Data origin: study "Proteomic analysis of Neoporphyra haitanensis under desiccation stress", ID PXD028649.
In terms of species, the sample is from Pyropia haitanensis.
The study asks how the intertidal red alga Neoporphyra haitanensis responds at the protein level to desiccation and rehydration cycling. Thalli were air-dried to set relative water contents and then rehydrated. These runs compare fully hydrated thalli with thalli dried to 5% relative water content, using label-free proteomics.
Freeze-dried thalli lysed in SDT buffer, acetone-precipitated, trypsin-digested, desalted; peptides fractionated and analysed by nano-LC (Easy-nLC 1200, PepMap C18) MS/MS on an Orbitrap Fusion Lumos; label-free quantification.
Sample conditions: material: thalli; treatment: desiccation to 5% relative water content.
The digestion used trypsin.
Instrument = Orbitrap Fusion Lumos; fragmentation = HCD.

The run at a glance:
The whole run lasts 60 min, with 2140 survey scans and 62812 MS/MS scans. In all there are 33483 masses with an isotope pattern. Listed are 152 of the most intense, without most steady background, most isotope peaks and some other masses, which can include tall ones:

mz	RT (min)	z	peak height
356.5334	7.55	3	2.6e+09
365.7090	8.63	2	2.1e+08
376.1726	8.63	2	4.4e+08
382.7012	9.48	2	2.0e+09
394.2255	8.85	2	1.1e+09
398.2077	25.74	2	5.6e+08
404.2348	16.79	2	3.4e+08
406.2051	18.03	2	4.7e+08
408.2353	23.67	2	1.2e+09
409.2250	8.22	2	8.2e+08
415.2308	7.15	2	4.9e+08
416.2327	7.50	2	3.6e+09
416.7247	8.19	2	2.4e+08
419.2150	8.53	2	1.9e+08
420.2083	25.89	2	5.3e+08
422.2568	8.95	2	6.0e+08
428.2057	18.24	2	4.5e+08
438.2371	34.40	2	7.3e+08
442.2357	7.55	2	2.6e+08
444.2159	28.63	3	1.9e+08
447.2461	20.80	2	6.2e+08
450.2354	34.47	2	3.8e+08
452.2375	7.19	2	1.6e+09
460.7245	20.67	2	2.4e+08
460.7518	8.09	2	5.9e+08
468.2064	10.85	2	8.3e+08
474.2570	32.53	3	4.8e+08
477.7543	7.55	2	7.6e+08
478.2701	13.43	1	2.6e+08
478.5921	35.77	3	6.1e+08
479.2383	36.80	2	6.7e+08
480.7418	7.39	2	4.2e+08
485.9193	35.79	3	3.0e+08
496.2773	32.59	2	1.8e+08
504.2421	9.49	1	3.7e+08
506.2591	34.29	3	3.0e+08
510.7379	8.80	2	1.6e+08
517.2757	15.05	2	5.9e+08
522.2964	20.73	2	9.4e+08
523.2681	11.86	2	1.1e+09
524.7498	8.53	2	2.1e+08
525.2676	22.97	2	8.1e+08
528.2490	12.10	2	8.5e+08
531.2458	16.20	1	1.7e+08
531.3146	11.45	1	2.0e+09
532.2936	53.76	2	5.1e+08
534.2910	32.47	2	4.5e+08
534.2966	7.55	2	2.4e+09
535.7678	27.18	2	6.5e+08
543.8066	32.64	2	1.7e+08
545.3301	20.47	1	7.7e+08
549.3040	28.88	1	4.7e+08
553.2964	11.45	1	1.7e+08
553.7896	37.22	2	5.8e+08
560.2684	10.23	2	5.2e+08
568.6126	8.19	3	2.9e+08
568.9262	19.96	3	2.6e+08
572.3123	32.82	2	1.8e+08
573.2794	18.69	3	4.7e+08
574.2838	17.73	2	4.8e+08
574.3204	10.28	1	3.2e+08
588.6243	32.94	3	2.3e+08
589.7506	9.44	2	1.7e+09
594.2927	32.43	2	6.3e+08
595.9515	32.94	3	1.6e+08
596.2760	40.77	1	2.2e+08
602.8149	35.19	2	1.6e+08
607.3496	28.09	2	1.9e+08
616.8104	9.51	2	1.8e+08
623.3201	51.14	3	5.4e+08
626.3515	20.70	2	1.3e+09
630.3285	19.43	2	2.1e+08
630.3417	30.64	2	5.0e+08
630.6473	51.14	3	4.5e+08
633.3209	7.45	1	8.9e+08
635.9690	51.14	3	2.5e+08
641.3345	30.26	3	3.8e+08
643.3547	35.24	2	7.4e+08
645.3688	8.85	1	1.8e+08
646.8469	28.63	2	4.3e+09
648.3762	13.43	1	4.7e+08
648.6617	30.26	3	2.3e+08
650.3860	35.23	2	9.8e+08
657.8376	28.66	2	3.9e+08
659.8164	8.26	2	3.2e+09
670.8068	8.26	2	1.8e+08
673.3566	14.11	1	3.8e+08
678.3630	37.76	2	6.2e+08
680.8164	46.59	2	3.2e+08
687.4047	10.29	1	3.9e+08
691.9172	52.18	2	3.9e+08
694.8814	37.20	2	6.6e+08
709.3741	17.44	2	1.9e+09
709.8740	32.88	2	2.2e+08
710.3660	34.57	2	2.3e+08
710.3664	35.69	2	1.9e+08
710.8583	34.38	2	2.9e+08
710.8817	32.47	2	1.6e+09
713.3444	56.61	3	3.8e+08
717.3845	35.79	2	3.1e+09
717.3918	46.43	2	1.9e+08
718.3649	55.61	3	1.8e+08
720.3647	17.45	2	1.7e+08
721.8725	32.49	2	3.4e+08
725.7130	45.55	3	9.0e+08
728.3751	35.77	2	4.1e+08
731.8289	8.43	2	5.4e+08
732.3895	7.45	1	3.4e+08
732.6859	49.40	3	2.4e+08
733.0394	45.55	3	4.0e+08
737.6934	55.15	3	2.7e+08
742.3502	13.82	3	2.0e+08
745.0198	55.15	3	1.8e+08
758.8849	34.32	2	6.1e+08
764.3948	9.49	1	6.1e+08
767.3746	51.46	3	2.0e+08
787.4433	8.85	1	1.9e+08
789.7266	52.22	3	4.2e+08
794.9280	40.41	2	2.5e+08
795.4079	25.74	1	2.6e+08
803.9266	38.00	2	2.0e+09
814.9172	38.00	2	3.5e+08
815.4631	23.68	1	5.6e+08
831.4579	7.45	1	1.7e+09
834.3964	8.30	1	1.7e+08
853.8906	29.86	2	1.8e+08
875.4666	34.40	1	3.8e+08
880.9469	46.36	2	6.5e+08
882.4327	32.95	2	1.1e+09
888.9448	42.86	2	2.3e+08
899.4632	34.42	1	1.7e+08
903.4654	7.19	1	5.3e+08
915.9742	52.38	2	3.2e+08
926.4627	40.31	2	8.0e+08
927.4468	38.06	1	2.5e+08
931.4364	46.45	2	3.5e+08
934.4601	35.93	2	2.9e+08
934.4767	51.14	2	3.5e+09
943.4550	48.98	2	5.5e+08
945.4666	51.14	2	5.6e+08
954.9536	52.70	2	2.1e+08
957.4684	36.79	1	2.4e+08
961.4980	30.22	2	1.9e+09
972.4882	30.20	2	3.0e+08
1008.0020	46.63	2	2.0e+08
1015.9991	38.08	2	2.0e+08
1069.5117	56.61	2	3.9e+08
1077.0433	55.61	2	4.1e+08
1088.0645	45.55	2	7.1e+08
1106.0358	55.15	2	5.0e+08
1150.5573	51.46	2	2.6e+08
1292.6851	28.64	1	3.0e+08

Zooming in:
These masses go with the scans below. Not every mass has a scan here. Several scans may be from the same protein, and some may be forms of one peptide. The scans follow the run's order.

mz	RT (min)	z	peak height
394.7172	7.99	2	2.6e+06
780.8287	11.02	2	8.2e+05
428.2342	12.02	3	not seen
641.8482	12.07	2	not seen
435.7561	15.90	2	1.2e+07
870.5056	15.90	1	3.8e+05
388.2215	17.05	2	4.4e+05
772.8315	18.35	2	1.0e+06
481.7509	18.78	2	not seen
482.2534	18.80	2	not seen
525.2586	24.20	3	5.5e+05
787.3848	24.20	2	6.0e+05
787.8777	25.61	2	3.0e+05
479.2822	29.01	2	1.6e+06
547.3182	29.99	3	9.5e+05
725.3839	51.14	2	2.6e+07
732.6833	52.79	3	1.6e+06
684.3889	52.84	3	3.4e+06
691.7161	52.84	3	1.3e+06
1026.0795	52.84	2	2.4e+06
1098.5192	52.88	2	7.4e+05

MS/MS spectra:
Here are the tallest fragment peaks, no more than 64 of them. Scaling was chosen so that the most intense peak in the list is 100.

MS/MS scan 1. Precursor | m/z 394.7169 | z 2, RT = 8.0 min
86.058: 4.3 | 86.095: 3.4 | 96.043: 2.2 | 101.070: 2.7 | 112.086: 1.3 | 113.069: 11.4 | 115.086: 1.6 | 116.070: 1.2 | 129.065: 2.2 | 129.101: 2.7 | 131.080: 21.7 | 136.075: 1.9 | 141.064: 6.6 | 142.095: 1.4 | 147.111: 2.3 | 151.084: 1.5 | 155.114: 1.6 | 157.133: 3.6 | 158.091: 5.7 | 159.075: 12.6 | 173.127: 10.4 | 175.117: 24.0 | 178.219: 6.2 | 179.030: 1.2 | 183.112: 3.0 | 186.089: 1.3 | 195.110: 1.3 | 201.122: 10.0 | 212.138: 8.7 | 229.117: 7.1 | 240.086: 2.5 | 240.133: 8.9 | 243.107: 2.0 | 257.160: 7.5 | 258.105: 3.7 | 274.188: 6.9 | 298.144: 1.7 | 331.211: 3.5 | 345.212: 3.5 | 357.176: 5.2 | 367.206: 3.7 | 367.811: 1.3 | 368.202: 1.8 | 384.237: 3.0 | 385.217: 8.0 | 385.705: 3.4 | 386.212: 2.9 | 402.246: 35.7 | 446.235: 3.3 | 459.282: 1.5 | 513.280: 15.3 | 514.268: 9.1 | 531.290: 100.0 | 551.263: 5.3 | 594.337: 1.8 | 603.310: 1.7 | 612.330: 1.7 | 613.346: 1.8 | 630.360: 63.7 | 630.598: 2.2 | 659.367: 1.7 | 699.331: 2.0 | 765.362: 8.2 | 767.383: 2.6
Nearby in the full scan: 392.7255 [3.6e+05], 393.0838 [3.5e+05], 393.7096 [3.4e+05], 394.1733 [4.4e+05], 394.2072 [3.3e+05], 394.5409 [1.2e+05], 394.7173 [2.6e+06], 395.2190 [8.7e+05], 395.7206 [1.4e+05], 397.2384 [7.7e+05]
Best candidate: GTVEQVR (90%)
Assignments:
y1: 175.12
y2: 274.19
y3: 402.25
y4: 531.29
y5: 630.36
b2: 159.08
y1-NH3: 158.09
y2-NH3: 257.16
y3-H2O: 384.24
y3-NH3: 385.22
y4-H2O: 513.28
y4-NH3: 514.27
b2-H2O: 141.06
b3-H2O: 240.13
a2: 131.08
int(TV-CO): 173.13
int(TV-H2O): 183.11
int(TV): 201.12
int(VE): 229.12
int(VEQ): 357.18
Imm-Q: 101.07
Imm-R-NH3: 112.09

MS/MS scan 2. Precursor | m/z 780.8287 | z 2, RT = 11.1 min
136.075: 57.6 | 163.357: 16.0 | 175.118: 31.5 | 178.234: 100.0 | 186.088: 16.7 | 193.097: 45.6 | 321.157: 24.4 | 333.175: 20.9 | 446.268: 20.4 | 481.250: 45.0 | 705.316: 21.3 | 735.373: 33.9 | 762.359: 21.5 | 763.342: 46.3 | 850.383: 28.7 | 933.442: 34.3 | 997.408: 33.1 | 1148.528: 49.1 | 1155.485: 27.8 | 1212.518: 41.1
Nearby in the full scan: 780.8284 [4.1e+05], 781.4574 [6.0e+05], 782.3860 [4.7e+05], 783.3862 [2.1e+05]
Best candidate: GAGYGSAM[Oxidation]DSSDIGEK (90%)
Assignments:
y3: 333.18
y4: 446.27
y8: 850.38
y9: 997.41
y11: 1155.49
y12: 1212.52
b3: 186.09
Imm-Y: 136.08

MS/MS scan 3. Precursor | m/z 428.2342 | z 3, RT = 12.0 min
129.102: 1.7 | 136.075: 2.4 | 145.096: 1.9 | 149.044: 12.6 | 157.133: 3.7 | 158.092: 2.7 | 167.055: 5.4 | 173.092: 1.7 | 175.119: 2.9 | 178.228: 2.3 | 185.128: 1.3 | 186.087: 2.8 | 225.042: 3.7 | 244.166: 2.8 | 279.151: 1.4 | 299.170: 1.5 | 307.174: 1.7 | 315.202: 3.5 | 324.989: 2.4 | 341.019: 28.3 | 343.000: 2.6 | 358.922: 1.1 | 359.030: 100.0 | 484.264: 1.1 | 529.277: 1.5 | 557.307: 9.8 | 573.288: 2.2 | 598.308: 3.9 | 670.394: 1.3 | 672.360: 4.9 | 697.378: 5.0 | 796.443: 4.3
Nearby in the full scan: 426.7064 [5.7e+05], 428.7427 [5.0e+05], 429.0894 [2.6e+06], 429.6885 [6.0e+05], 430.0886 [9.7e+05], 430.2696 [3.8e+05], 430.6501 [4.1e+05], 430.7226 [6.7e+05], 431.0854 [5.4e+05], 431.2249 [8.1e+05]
Best candidate: ATGASVVVNATHR (90%)
Assignments:
y1: 175.12
y4: 484.26
y5: 598.31
y6: 697.38
y7: 796.44
b2: 173.09
y1-NH3: 158.09
a2: 145.10

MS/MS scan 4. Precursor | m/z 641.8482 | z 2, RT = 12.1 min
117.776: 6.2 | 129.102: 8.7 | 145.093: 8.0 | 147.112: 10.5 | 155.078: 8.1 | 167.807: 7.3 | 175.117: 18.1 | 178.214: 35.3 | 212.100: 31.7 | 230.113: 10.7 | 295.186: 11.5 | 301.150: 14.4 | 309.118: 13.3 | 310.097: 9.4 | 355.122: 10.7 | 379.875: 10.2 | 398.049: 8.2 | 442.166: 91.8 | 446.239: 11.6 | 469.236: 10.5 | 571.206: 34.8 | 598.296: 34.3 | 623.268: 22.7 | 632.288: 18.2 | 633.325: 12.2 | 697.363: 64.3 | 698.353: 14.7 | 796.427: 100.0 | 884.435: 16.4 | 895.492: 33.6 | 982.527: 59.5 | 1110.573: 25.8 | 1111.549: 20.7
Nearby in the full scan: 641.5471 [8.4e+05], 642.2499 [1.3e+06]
The same neutral mass as scan 3, in a different charge state and at about the same time. The peaks in common include that scan's y1, y5, y6 and y7.
Best candidate: ATGASVVVNATHR (99%)
Assignments:
y1: 175.12
y5: 598.30
y6: 697.36
y7: 796.43
y8: 895.49
y9: 982.53
y11: 1110.57
b3: 230.11
b4: 301.15
b2-H2O: 155.08
b3-H2O: 212.10
b6-H2O: 469.24
a2: 145.09
prec-NH3++: 633.33

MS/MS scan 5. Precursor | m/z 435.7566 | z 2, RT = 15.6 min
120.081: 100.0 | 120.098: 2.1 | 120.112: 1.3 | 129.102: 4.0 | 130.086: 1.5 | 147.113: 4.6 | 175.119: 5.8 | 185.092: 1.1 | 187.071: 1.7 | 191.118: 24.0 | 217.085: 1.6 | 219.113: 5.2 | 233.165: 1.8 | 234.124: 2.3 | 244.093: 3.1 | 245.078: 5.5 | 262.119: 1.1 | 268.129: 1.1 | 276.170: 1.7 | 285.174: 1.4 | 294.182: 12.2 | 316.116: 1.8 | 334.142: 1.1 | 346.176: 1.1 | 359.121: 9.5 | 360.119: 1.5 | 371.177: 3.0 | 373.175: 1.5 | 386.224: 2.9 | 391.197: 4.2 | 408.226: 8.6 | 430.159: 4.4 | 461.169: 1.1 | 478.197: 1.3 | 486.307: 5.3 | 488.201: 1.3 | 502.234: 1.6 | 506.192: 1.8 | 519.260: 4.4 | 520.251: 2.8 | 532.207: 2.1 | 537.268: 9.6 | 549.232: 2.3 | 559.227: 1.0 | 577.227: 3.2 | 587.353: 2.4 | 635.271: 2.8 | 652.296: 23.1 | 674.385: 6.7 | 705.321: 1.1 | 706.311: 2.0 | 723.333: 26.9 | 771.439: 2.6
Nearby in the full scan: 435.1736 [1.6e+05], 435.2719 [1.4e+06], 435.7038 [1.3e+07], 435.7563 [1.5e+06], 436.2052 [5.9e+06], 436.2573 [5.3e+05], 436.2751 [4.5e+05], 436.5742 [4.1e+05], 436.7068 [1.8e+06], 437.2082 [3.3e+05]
Best candidate: VPSTPLTR (90%)
Assignments:
y1: 175.12
y2: 276.17
y4: 486.31
y5: 587.35
y5++: 294.18
y6: 674.39
y7: 771.44
y7++: 386.22
y5-H2O++: 285.17

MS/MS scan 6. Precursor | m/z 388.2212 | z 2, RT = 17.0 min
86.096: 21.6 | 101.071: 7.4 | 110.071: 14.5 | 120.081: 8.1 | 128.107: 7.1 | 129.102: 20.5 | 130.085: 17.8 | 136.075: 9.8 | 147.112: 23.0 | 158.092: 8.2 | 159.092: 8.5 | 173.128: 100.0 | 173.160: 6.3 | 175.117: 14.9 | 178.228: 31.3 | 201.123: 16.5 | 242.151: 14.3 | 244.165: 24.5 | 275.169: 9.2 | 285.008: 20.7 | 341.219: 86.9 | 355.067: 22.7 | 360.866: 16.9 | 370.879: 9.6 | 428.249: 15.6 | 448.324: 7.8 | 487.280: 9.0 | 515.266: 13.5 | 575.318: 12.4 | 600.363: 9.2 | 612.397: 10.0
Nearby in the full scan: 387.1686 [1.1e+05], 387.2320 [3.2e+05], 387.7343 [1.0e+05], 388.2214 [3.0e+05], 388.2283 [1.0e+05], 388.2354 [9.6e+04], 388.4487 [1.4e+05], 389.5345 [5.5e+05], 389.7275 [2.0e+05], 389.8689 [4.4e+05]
Best candidate: TVFSPPK (95%)
Assignments:
y1: 147.11
y2: 244.17
y3: 341.22
y4: 428.25
y5: 575.32
b2: 201.12
y1-H2O: 129.10
y1-NH3: 130.09
a2: 173.13
Imm-F: 120.08

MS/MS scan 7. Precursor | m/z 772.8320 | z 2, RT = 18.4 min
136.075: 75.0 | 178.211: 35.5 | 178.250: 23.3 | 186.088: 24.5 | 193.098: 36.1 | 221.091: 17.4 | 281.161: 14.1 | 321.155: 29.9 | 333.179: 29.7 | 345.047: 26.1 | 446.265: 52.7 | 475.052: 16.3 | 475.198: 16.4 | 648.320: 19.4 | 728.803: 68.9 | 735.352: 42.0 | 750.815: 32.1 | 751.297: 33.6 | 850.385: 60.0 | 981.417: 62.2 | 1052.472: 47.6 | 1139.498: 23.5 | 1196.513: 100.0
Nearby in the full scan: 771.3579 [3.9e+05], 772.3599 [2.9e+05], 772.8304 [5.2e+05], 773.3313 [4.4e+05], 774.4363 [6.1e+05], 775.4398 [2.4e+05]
Compared with scan 2, the neutral mass is about 15.99 Da lighter. The peaks in common include that scan's b3, y3, y4 and y8. Shifted by that mass: that scan's y9 to 981.42, y11 to 1139.50, y12 to 1196.51.
Best candidate: GAGYGSAMDSSDIGEK (99%)
Assignments:
y3: 333.18
y4: 446.27
y6: 648.32
y7: 735.35
y8: 850.39
y9: 981.42
y10: 1052.47
y11: 1139.50
y12: 1196.51
b3: 186.09
b6-H2O: 475.20
int(GY-CO): 193.10
int(GY): 221.09
Imm-Y: 136.08

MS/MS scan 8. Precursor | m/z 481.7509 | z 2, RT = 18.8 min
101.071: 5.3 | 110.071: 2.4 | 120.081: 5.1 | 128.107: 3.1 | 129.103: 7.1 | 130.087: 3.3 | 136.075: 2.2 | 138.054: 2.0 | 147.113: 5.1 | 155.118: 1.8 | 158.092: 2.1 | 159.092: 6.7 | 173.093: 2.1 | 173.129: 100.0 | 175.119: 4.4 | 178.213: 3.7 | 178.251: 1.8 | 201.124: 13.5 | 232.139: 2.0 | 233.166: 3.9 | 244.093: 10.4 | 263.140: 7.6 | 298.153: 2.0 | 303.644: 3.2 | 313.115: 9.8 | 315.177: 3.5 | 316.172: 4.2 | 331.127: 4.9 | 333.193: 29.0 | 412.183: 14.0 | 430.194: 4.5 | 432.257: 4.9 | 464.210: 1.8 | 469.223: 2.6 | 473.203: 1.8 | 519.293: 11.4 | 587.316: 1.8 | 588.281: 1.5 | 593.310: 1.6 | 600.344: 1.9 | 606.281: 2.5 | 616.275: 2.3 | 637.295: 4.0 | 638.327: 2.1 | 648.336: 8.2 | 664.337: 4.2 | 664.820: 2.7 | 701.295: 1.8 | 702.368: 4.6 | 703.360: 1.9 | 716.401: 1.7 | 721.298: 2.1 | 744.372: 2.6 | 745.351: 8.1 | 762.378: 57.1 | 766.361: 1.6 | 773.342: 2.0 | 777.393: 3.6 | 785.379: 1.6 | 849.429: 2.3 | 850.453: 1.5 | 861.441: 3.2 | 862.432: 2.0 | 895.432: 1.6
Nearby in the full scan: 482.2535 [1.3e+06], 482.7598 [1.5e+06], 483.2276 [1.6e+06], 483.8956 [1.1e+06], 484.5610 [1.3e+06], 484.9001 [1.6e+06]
Best candidate: TVNESVWK (99%)
Assignments:
y1: 147.11
y2: 333.19
y3: 432.26
y4: 519.29
y5: 648.34
y6: 762.38
y7: 861.44
b2: 201.12
y1-H2O: 129.10
y1-NH3: 130.09
y6-H2O: 744.37
y6-NH3: 745.35
a2: 173.13
int(NE): 244.09
int(NES-H2O): 313.12
int(NES): 331.13
int(VNES): 430.19
Imm-W: 159.09

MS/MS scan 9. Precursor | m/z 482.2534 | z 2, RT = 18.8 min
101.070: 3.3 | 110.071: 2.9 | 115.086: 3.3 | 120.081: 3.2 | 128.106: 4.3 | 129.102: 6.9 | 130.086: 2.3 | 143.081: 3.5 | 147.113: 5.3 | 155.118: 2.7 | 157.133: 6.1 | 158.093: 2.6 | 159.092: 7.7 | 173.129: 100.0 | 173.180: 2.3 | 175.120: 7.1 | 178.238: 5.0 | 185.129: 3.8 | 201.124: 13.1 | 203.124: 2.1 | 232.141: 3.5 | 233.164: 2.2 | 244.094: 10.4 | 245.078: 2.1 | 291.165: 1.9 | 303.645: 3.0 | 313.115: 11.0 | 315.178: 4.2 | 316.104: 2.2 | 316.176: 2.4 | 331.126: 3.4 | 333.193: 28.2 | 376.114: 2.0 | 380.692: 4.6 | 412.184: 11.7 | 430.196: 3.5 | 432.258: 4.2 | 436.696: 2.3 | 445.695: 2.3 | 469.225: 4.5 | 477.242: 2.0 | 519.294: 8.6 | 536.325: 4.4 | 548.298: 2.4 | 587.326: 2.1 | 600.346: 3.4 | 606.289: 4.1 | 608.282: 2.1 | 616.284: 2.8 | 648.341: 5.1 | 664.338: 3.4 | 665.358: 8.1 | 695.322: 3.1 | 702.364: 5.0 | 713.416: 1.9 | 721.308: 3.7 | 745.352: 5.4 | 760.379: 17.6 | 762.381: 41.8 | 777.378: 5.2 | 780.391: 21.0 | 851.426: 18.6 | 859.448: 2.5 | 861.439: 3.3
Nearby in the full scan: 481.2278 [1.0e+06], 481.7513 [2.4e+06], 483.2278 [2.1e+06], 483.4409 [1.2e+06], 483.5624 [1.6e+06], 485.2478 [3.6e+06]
Best candidate: TVNESVWK picked at isotope +1 (99%)
Assignments:
y1: 147.11
y2: 333.19
y3: 432.26
y4: 519.29
y5: 648.34
y6: 762.38
b2: 201.12
y1-H2O: 129.10
y1-NH3: 130.09
y6-NH3: 745.35
a2: 173.13
int(NE): 244.09
int(NES-H2O): 313.12
int(NES): 331.13
int(VNES): 430.20
Imm-W: 159.09

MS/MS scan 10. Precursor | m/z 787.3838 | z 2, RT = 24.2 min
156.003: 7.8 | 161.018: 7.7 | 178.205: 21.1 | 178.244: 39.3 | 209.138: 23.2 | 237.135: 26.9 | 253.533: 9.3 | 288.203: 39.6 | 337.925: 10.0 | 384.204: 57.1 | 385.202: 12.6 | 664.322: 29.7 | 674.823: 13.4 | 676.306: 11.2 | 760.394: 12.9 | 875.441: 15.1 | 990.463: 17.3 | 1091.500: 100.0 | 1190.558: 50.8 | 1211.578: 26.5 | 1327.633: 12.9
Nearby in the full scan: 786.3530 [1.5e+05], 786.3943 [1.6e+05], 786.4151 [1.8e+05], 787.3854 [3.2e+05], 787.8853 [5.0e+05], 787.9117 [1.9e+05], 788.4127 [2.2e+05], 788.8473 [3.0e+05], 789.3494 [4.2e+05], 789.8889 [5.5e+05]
Best candidate: FVHVTDDSNGVDLR (90%)
Assignments:
y2: 288.20
y7: 760.39
y9: 990.46
y10: 1091.50
y11: 1190.56
y12: 1327.63
y12++: 664.32
b3: 384.20
int(VH): 237.14

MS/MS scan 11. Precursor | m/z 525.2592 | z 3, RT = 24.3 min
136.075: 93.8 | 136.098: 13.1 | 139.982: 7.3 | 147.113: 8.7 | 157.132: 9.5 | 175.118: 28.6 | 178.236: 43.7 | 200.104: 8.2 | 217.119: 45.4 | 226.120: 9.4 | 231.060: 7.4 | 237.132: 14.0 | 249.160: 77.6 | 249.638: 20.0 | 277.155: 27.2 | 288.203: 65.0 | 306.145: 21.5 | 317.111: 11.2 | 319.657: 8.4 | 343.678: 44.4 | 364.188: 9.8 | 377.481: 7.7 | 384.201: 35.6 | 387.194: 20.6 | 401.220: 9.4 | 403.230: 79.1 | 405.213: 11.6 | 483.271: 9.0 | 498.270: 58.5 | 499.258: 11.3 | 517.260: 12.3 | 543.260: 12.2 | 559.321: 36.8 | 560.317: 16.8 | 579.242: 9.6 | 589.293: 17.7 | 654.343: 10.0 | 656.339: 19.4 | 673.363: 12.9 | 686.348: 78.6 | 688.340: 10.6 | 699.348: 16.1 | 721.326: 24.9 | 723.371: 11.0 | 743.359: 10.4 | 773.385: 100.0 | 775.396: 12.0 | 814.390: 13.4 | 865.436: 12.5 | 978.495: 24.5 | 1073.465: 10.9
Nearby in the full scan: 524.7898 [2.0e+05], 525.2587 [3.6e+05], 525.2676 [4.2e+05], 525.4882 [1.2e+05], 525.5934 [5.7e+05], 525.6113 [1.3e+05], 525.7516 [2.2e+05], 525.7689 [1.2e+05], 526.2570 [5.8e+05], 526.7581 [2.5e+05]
Best candidate: FVHVTDDSNGVDLR (99%)
Assignments:
y1: 175.12
y2: 288.20
y3: 403.23
y5: 559.32
y6: 673.36
b3: 384.20
b4: 483.27
b6: 699.35
y6-NH3: 656.34
int(DSN): 317.11

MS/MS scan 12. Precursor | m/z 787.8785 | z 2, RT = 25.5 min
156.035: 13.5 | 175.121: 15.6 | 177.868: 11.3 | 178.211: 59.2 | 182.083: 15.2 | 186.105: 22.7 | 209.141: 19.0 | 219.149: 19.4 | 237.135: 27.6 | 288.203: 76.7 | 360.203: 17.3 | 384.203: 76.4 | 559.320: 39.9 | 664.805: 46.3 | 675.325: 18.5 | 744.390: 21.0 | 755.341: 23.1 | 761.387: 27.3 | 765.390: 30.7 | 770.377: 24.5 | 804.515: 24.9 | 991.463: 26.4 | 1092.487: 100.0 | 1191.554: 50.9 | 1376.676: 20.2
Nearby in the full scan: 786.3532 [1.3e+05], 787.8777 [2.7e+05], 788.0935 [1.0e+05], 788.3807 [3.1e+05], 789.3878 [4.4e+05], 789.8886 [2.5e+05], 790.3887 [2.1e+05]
Against scan 11, the neutral mass is about 0.99 Da heavier. Recurring here: that scan's b3, y1, y2 and y5.
Best candidate: FVHVTDDSN[Deamidated]GVDLR (98%)
Assignments:
y1: 175.12
y2: 288.20
y5: 559.32
y7: 761.39
y10: 1092.49
y11: 1191.55
y12++: 664.81
b3: 384.20
a2: 219.15
int(VH-CO): 209.14
int(VH): 237.14

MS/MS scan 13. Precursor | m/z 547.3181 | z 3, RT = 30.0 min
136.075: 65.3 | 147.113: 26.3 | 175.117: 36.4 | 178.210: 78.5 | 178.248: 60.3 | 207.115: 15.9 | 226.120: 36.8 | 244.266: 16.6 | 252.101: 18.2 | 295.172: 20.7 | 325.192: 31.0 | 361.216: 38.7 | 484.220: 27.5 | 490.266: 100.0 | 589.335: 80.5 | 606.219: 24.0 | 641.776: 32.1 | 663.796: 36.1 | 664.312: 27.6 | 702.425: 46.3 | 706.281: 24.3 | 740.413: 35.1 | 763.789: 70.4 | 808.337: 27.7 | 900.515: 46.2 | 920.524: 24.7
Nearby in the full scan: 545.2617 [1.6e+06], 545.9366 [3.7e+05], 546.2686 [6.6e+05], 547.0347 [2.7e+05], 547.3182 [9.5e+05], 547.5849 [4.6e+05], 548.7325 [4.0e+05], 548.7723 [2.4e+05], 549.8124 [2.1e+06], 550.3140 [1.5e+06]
Best candidate: KVPQVSTPTLVEVSR (90%)
Assignments:
y1: 175.12
y3: 361.22
y4: 490.27
y5: 589.34
y5++: 295.17
y6: 702.43
y8: 900.52
b9-H2O: 920.52
int(VPQ): 325.19

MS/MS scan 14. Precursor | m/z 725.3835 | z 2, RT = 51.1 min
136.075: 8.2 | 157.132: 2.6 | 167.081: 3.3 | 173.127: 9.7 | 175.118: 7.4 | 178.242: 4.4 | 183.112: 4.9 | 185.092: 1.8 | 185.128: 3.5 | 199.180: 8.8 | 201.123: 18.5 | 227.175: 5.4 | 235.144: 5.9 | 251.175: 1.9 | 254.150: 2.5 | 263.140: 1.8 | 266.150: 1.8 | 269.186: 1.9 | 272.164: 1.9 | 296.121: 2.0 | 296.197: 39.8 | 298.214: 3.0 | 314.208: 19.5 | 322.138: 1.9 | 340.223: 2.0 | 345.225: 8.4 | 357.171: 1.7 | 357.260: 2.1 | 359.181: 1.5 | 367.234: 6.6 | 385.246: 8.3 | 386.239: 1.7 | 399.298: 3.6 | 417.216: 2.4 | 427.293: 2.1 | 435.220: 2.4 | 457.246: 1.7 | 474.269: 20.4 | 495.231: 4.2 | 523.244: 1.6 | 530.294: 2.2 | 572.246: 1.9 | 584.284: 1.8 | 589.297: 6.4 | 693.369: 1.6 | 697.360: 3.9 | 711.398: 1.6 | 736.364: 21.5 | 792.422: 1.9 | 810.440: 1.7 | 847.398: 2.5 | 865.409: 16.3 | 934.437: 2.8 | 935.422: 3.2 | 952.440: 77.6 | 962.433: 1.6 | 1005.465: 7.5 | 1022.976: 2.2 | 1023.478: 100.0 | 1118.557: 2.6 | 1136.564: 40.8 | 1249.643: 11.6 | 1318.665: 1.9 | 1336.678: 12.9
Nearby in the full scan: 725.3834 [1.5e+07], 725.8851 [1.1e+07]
Best candidate: ISLLASEFDEGLR (99%)
Assignments:
y1: 175.12
y3: 345.23
y4: 474.27
y5: 589.30
y6: 736.36
y7: 865.41
y8: 952.44
y9: 1023.48
y10: 1136.56
y11: 1249.64
y12: 1336.68
b2: 201.12
b3: 314.21
b4: 427.29
y4-NH3: 457.25
y7-H2O: 847.40
y8-H2O: 934.44
y8-NH3: 935.42
y9-H2O: 1005.47
y10-H2O: 1118.56
y12-H2O: 1318.67
b2-H2O: 183.11
b3-H2O: 296.20
a2: 173.13
a4: 399.30
int(LA-CO): 157.13
int(LA): 185.13
int(LL-CO): 199.18
int(LL): 227.18
int(LLA): 298.21
int(SLLA): 385.25

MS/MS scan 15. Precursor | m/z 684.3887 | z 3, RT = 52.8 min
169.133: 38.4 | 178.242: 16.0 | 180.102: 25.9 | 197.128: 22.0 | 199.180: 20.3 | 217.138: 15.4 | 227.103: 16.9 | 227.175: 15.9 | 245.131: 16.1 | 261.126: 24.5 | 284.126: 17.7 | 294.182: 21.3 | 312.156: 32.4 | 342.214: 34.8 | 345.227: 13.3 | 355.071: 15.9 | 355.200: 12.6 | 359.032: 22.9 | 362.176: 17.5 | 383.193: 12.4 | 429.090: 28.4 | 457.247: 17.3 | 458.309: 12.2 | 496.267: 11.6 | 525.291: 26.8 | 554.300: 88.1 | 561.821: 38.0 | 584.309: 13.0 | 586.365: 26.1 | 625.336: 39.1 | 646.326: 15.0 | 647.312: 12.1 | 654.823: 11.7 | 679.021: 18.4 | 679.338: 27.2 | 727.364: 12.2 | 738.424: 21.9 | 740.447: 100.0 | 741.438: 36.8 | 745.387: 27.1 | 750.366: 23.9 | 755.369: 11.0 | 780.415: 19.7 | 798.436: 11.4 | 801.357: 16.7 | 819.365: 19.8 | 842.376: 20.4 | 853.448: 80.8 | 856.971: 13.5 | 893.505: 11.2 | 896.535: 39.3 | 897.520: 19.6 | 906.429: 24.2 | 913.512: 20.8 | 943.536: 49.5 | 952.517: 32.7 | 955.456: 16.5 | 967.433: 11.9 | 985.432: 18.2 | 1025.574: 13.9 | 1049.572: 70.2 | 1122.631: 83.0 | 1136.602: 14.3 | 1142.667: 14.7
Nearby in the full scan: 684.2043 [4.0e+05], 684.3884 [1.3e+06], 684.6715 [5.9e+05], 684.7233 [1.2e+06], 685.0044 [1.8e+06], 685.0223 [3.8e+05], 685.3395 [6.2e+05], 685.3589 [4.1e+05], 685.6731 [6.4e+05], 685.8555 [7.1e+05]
Best candidate: GAATTTVITLPEGVGPGAIIGR (90%)
Assignments:
y3: 345.23
y4: 458.31
y6: 586.37
y7++: 342.21
y8: 740.45
y10: 896.54
y11: 1025.57
y12: 1122.63
y12++: 561.82
b7-H2O: 584.31
b9-H2O: 798.44
int(PEG): 284.13
int(PEGV): 383.19
Probably mixed in: LM[Oxidation]TLGDDGPSPVDIAPYFK [z=3] - b2 261.13, y2 294.18, b3 362.18, y3 457.25, y4 554.30, y5 625.34, b6 647.31, y6 738.42, y7 853.45, y8 952.52, y9 1049.57, y10 1136.60

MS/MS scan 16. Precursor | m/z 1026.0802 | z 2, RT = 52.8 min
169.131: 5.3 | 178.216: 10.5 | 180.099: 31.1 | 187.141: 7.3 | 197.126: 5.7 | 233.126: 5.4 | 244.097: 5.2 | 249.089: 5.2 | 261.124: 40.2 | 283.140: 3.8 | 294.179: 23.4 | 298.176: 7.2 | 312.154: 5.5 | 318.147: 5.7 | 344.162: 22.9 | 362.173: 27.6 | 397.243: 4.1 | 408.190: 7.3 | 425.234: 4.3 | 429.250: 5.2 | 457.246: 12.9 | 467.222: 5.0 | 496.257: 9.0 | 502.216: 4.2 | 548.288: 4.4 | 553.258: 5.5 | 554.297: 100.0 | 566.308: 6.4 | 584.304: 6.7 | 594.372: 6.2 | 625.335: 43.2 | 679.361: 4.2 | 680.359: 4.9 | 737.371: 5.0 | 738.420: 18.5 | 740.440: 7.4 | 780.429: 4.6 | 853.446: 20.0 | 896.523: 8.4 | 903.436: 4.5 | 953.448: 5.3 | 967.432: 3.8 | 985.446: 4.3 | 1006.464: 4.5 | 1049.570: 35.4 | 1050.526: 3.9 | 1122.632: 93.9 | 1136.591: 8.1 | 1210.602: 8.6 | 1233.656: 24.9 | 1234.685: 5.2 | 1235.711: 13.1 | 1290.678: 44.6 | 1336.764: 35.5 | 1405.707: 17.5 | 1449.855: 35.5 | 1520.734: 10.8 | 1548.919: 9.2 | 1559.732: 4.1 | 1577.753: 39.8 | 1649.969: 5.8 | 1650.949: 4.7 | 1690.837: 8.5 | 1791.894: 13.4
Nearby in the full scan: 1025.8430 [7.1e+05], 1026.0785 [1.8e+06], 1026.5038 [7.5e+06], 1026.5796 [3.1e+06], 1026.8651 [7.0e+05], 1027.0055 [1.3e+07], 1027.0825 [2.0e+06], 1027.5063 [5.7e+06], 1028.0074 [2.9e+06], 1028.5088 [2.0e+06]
Same neutral mass as scan 15, at another charge and at about the same time. Recurring here: that scan's y8, y10 and y12.
Best candidate: GAATTTVITLPEGVGPGAIIGR (90%)
Assignments:
y8: 740.44
y10: 896.52
y12: 1122.63
y13: 1235.71
y14: 1336.76
y15: 1449.86
y16: 1548.92
y17: 1649.97
b4-H2O: 283.14
b7-H2O: 584.30
Probably mixed in: LM[Oxidation]TLGDDGPSPVDIAPYFK [z=2] - b3 362.17, y3 457.25, y4 554.30, y5 625.34, y6 738.42, y7 853.45, y9 1049.57, y11 1233.66, y12 1290.68, y13 1405.71, y14 1520.73, y15 1577.75, y16 1690.84, y17 1791.89

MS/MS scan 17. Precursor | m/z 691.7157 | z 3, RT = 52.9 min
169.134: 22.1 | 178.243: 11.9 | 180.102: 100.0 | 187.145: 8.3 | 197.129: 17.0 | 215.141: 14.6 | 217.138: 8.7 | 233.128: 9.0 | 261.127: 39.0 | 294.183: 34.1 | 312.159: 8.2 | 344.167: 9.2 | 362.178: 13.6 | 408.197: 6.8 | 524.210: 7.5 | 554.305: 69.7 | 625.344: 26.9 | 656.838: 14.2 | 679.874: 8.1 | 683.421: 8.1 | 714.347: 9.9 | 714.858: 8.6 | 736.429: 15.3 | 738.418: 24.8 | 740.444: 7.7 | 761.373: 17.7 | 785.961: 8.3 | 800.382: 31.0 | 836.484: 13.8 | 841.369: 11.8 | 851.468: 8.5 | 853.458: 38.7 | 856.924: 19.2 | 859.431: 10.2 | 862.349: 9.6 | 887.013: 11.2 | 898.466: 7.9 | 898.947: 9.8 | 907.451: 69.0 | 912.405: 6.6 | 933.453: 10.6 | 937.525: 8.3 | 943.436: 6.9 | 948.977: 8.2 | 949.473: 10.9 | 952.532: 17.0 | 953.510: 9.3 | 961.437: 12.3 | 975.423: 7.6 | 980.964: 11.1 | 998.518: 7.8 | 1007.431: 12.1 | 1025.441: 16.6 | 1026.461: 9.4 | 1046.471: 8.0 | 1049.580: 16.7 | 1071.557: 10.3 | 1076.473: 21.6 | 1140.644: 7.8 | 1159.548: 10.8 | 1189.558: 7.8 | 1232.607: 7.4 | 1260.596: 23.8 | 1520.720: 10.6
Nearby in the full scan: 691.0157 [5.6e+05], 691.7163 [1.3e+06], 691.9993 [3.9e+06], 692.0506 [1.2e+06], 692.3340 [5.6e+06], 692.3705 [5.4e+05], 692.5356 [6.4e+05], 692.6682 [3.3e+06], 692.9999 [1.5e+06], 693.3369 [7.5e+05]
Best candidate: GAATTTVITLPEGVGPGAIIGR and a sodium ion in place of a proton (+21.982 Da), position not fixed by the fragments (40%)
Assignments:
y7: 683.42
y8: 740.44
y14++: 679.87
y15++: 736.43
y16++: 785.96
y17++: 836.48
y18++: 887.01
y19++: 937.53

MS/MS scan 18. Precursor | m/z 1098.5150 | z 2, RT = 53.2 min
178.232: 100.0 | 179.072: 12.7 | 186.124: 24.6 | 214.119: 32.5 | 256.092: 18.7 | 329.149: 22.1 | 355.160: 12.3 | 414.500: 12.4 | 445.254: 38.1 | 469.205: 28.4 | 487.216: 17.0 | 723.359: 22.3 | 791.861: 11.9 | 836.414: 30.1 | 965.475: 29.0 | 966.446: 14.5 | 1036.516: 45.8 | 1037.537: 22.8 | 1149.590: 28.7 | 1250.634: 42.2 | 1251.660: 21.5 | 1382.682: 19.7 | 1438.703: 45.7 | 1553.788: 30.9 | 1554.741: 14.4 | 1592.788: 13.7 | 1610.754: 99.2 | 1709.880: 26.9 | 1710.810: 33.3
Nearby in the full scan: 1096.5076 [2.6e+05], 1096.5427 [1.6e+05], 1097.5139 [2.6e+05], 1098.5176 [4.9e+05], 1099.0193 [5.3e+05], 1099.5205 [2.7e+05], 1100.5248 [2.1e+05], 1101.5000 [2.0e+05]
Best candidate: NVDSAVGDGMTLAEIYDAAQR (99%)
Assignments:
y4: 445.25
y7: 836.41
y8: 965.48
y9: 1036.52
y10: 1149.59
y11: 1250.63
y13: 1438.70
y15: 1610.75
b2: 214.12
b3: 329.15
b5: 487.22
b5-H2O: 469.21
a2: 186.12

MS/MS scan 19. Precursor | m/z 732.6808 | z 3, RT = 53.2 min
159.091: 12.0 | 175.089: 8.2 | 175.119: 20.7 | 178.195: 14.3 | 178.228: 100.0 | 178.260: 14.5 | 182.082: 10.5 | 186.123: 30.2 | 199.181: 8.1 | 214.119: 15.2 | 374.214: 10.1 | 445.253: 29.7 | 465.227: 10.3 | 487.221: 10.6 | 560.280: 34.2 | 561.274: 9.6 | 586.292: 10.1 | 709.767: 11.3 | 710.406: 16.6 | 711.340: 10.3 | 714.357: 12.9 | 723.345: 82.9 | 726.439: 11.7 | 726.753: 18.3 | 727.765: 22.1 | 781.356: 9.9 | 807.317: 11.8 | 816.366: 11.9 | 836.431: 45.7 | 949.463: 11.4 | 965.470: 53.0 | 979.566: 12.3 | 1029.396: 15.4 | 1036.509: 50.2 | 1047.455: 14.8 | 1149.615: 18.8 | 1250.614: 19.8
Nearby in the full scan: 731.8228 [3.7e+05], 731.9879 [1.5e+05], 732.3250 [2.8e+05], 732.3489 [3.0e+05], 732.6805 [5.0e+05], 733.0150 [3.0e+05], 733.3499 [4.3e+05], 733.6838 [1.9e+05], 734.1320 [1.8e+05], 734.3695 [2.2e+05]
Same neutral mass as scan 18, in a different charge state and at about the same time. Recurring here: scan 18's b2, b5, y4, y7, y8 and y9.
Best candidate: NVDSAVGDGMTLAEIYDAAQR (99%)
Assignments:
y1: 175.12
y3: 374.21
y4: 445.25
y5: 560.28
y6: 723.35
y7: 836.43
y8: 965.47
y9: 1036.51
b2: 214.12
b5: 487.22
b6: 586.29
b11: 1047.46
y13-NH3++: 711.34
a2: 186.12

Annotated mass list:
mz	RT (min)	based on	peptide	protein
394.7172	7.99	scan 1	GTVEQVR	Uncharacterized protein (A0ACC3BZ39)
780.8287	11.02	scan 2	GAGYGSAM[Oxidation]DSSDIGEK	Uncharacterized protein (A0ACC3BZ39)
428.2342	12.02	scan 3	ATGASVVVNATHR	Uncharacterized protein (A0ACC3BZ39)
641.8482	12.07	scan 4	ATGASVVVNATHR	Uncharacterized protein (A0ACC3BZ39)
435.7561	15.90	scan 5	VPSTPLTR	Uncharacterized protein (A0ACC3C4T2)
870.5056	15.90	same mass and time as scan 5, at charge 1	VPSTPLTR	Uncharacterized protein (A0ACC3C4T2)
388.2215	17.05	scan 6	TVFSPPK	Uncharacterized protein (A0ACC3BZ39)
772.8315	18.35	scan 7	GAGYGSAMDSSDIGEK	Uncharacterized protein (A0ACC3BZ39)
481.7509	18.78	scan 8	TVNESVWK	Uncharacterized protein (A0ACC3BZ39)
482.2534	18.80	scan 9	TVNESVWK picked at isotope +1	Uncharacterized protein (A0ACC3BZ39)
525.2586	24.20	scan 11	FVHVTDDSNGVDLR	Uncharacterized protein (A0ACC3BZ39)
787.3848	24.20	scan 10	FVHVTDDSNGVDLR	Uncharacterized protein (A0ACC3BZ39)
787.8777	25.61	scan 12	FVHVTDDSN[Deamidated]GVDLR	Uncharacterized protein (A0ACC3BZ39)
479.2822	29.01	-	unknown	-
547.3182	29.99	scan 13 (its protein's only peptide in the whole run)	KVPQVSTPTLVEVSR	ALB of Homo sapiens, a contaminant (rests on one peptide)
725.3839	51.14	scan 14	ISLLASEFDEGLR	Uncharacterized protein (A0ACC3BZ39)
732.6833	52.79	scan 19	NVDSAVGDGMTLAEIYDAAQR	Uncharacterized protein (A0ACC3C4T2)
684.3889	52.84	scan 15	GAATTTVITLPEGVGPGAIIGR	Uncharacterized protein (A0ACC3BZ39)
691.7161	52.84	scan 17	GAATTTVITLPEGVGPGAIIGR plus a sodium ion in place of a proton (+21.982 Da), site not determined (only a guess)	Uncharacterized protein (A0ACC3BZ39), if the peptide is right
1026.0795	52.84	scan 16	GAATTTVITLPEGVGPGAIIGR	Uncharacterized protein (A0ACC3BZ39)
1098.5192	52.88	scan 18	NVDSAVGDGMTLAEIYDAAQR	Uncharacterized protein (A0ACC3C4T2)

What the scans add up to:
- Scans 1, 2, 3, 4, 6, 7, 8, 9, 10, 11, 12, 14, 15 and 16: 8 peptides of Uncharacterized protein (I4F81_005687, A0ACC3BZ39, Pyropia yezoensis). These scans cover residues 17-38, 49-61, 155-161, 179-185, 187-213, 470-477 and 508-523 of its 586 residues. Scan 17 may belong here too.
- Scans 5, 18 and 19: 2 peptides of Uncharacterized protein (I4F81_007707, A0ACC3C4T2, Pyropia yezoensis). These scans cover residues 8-15 and 75-95 of its 405 residues.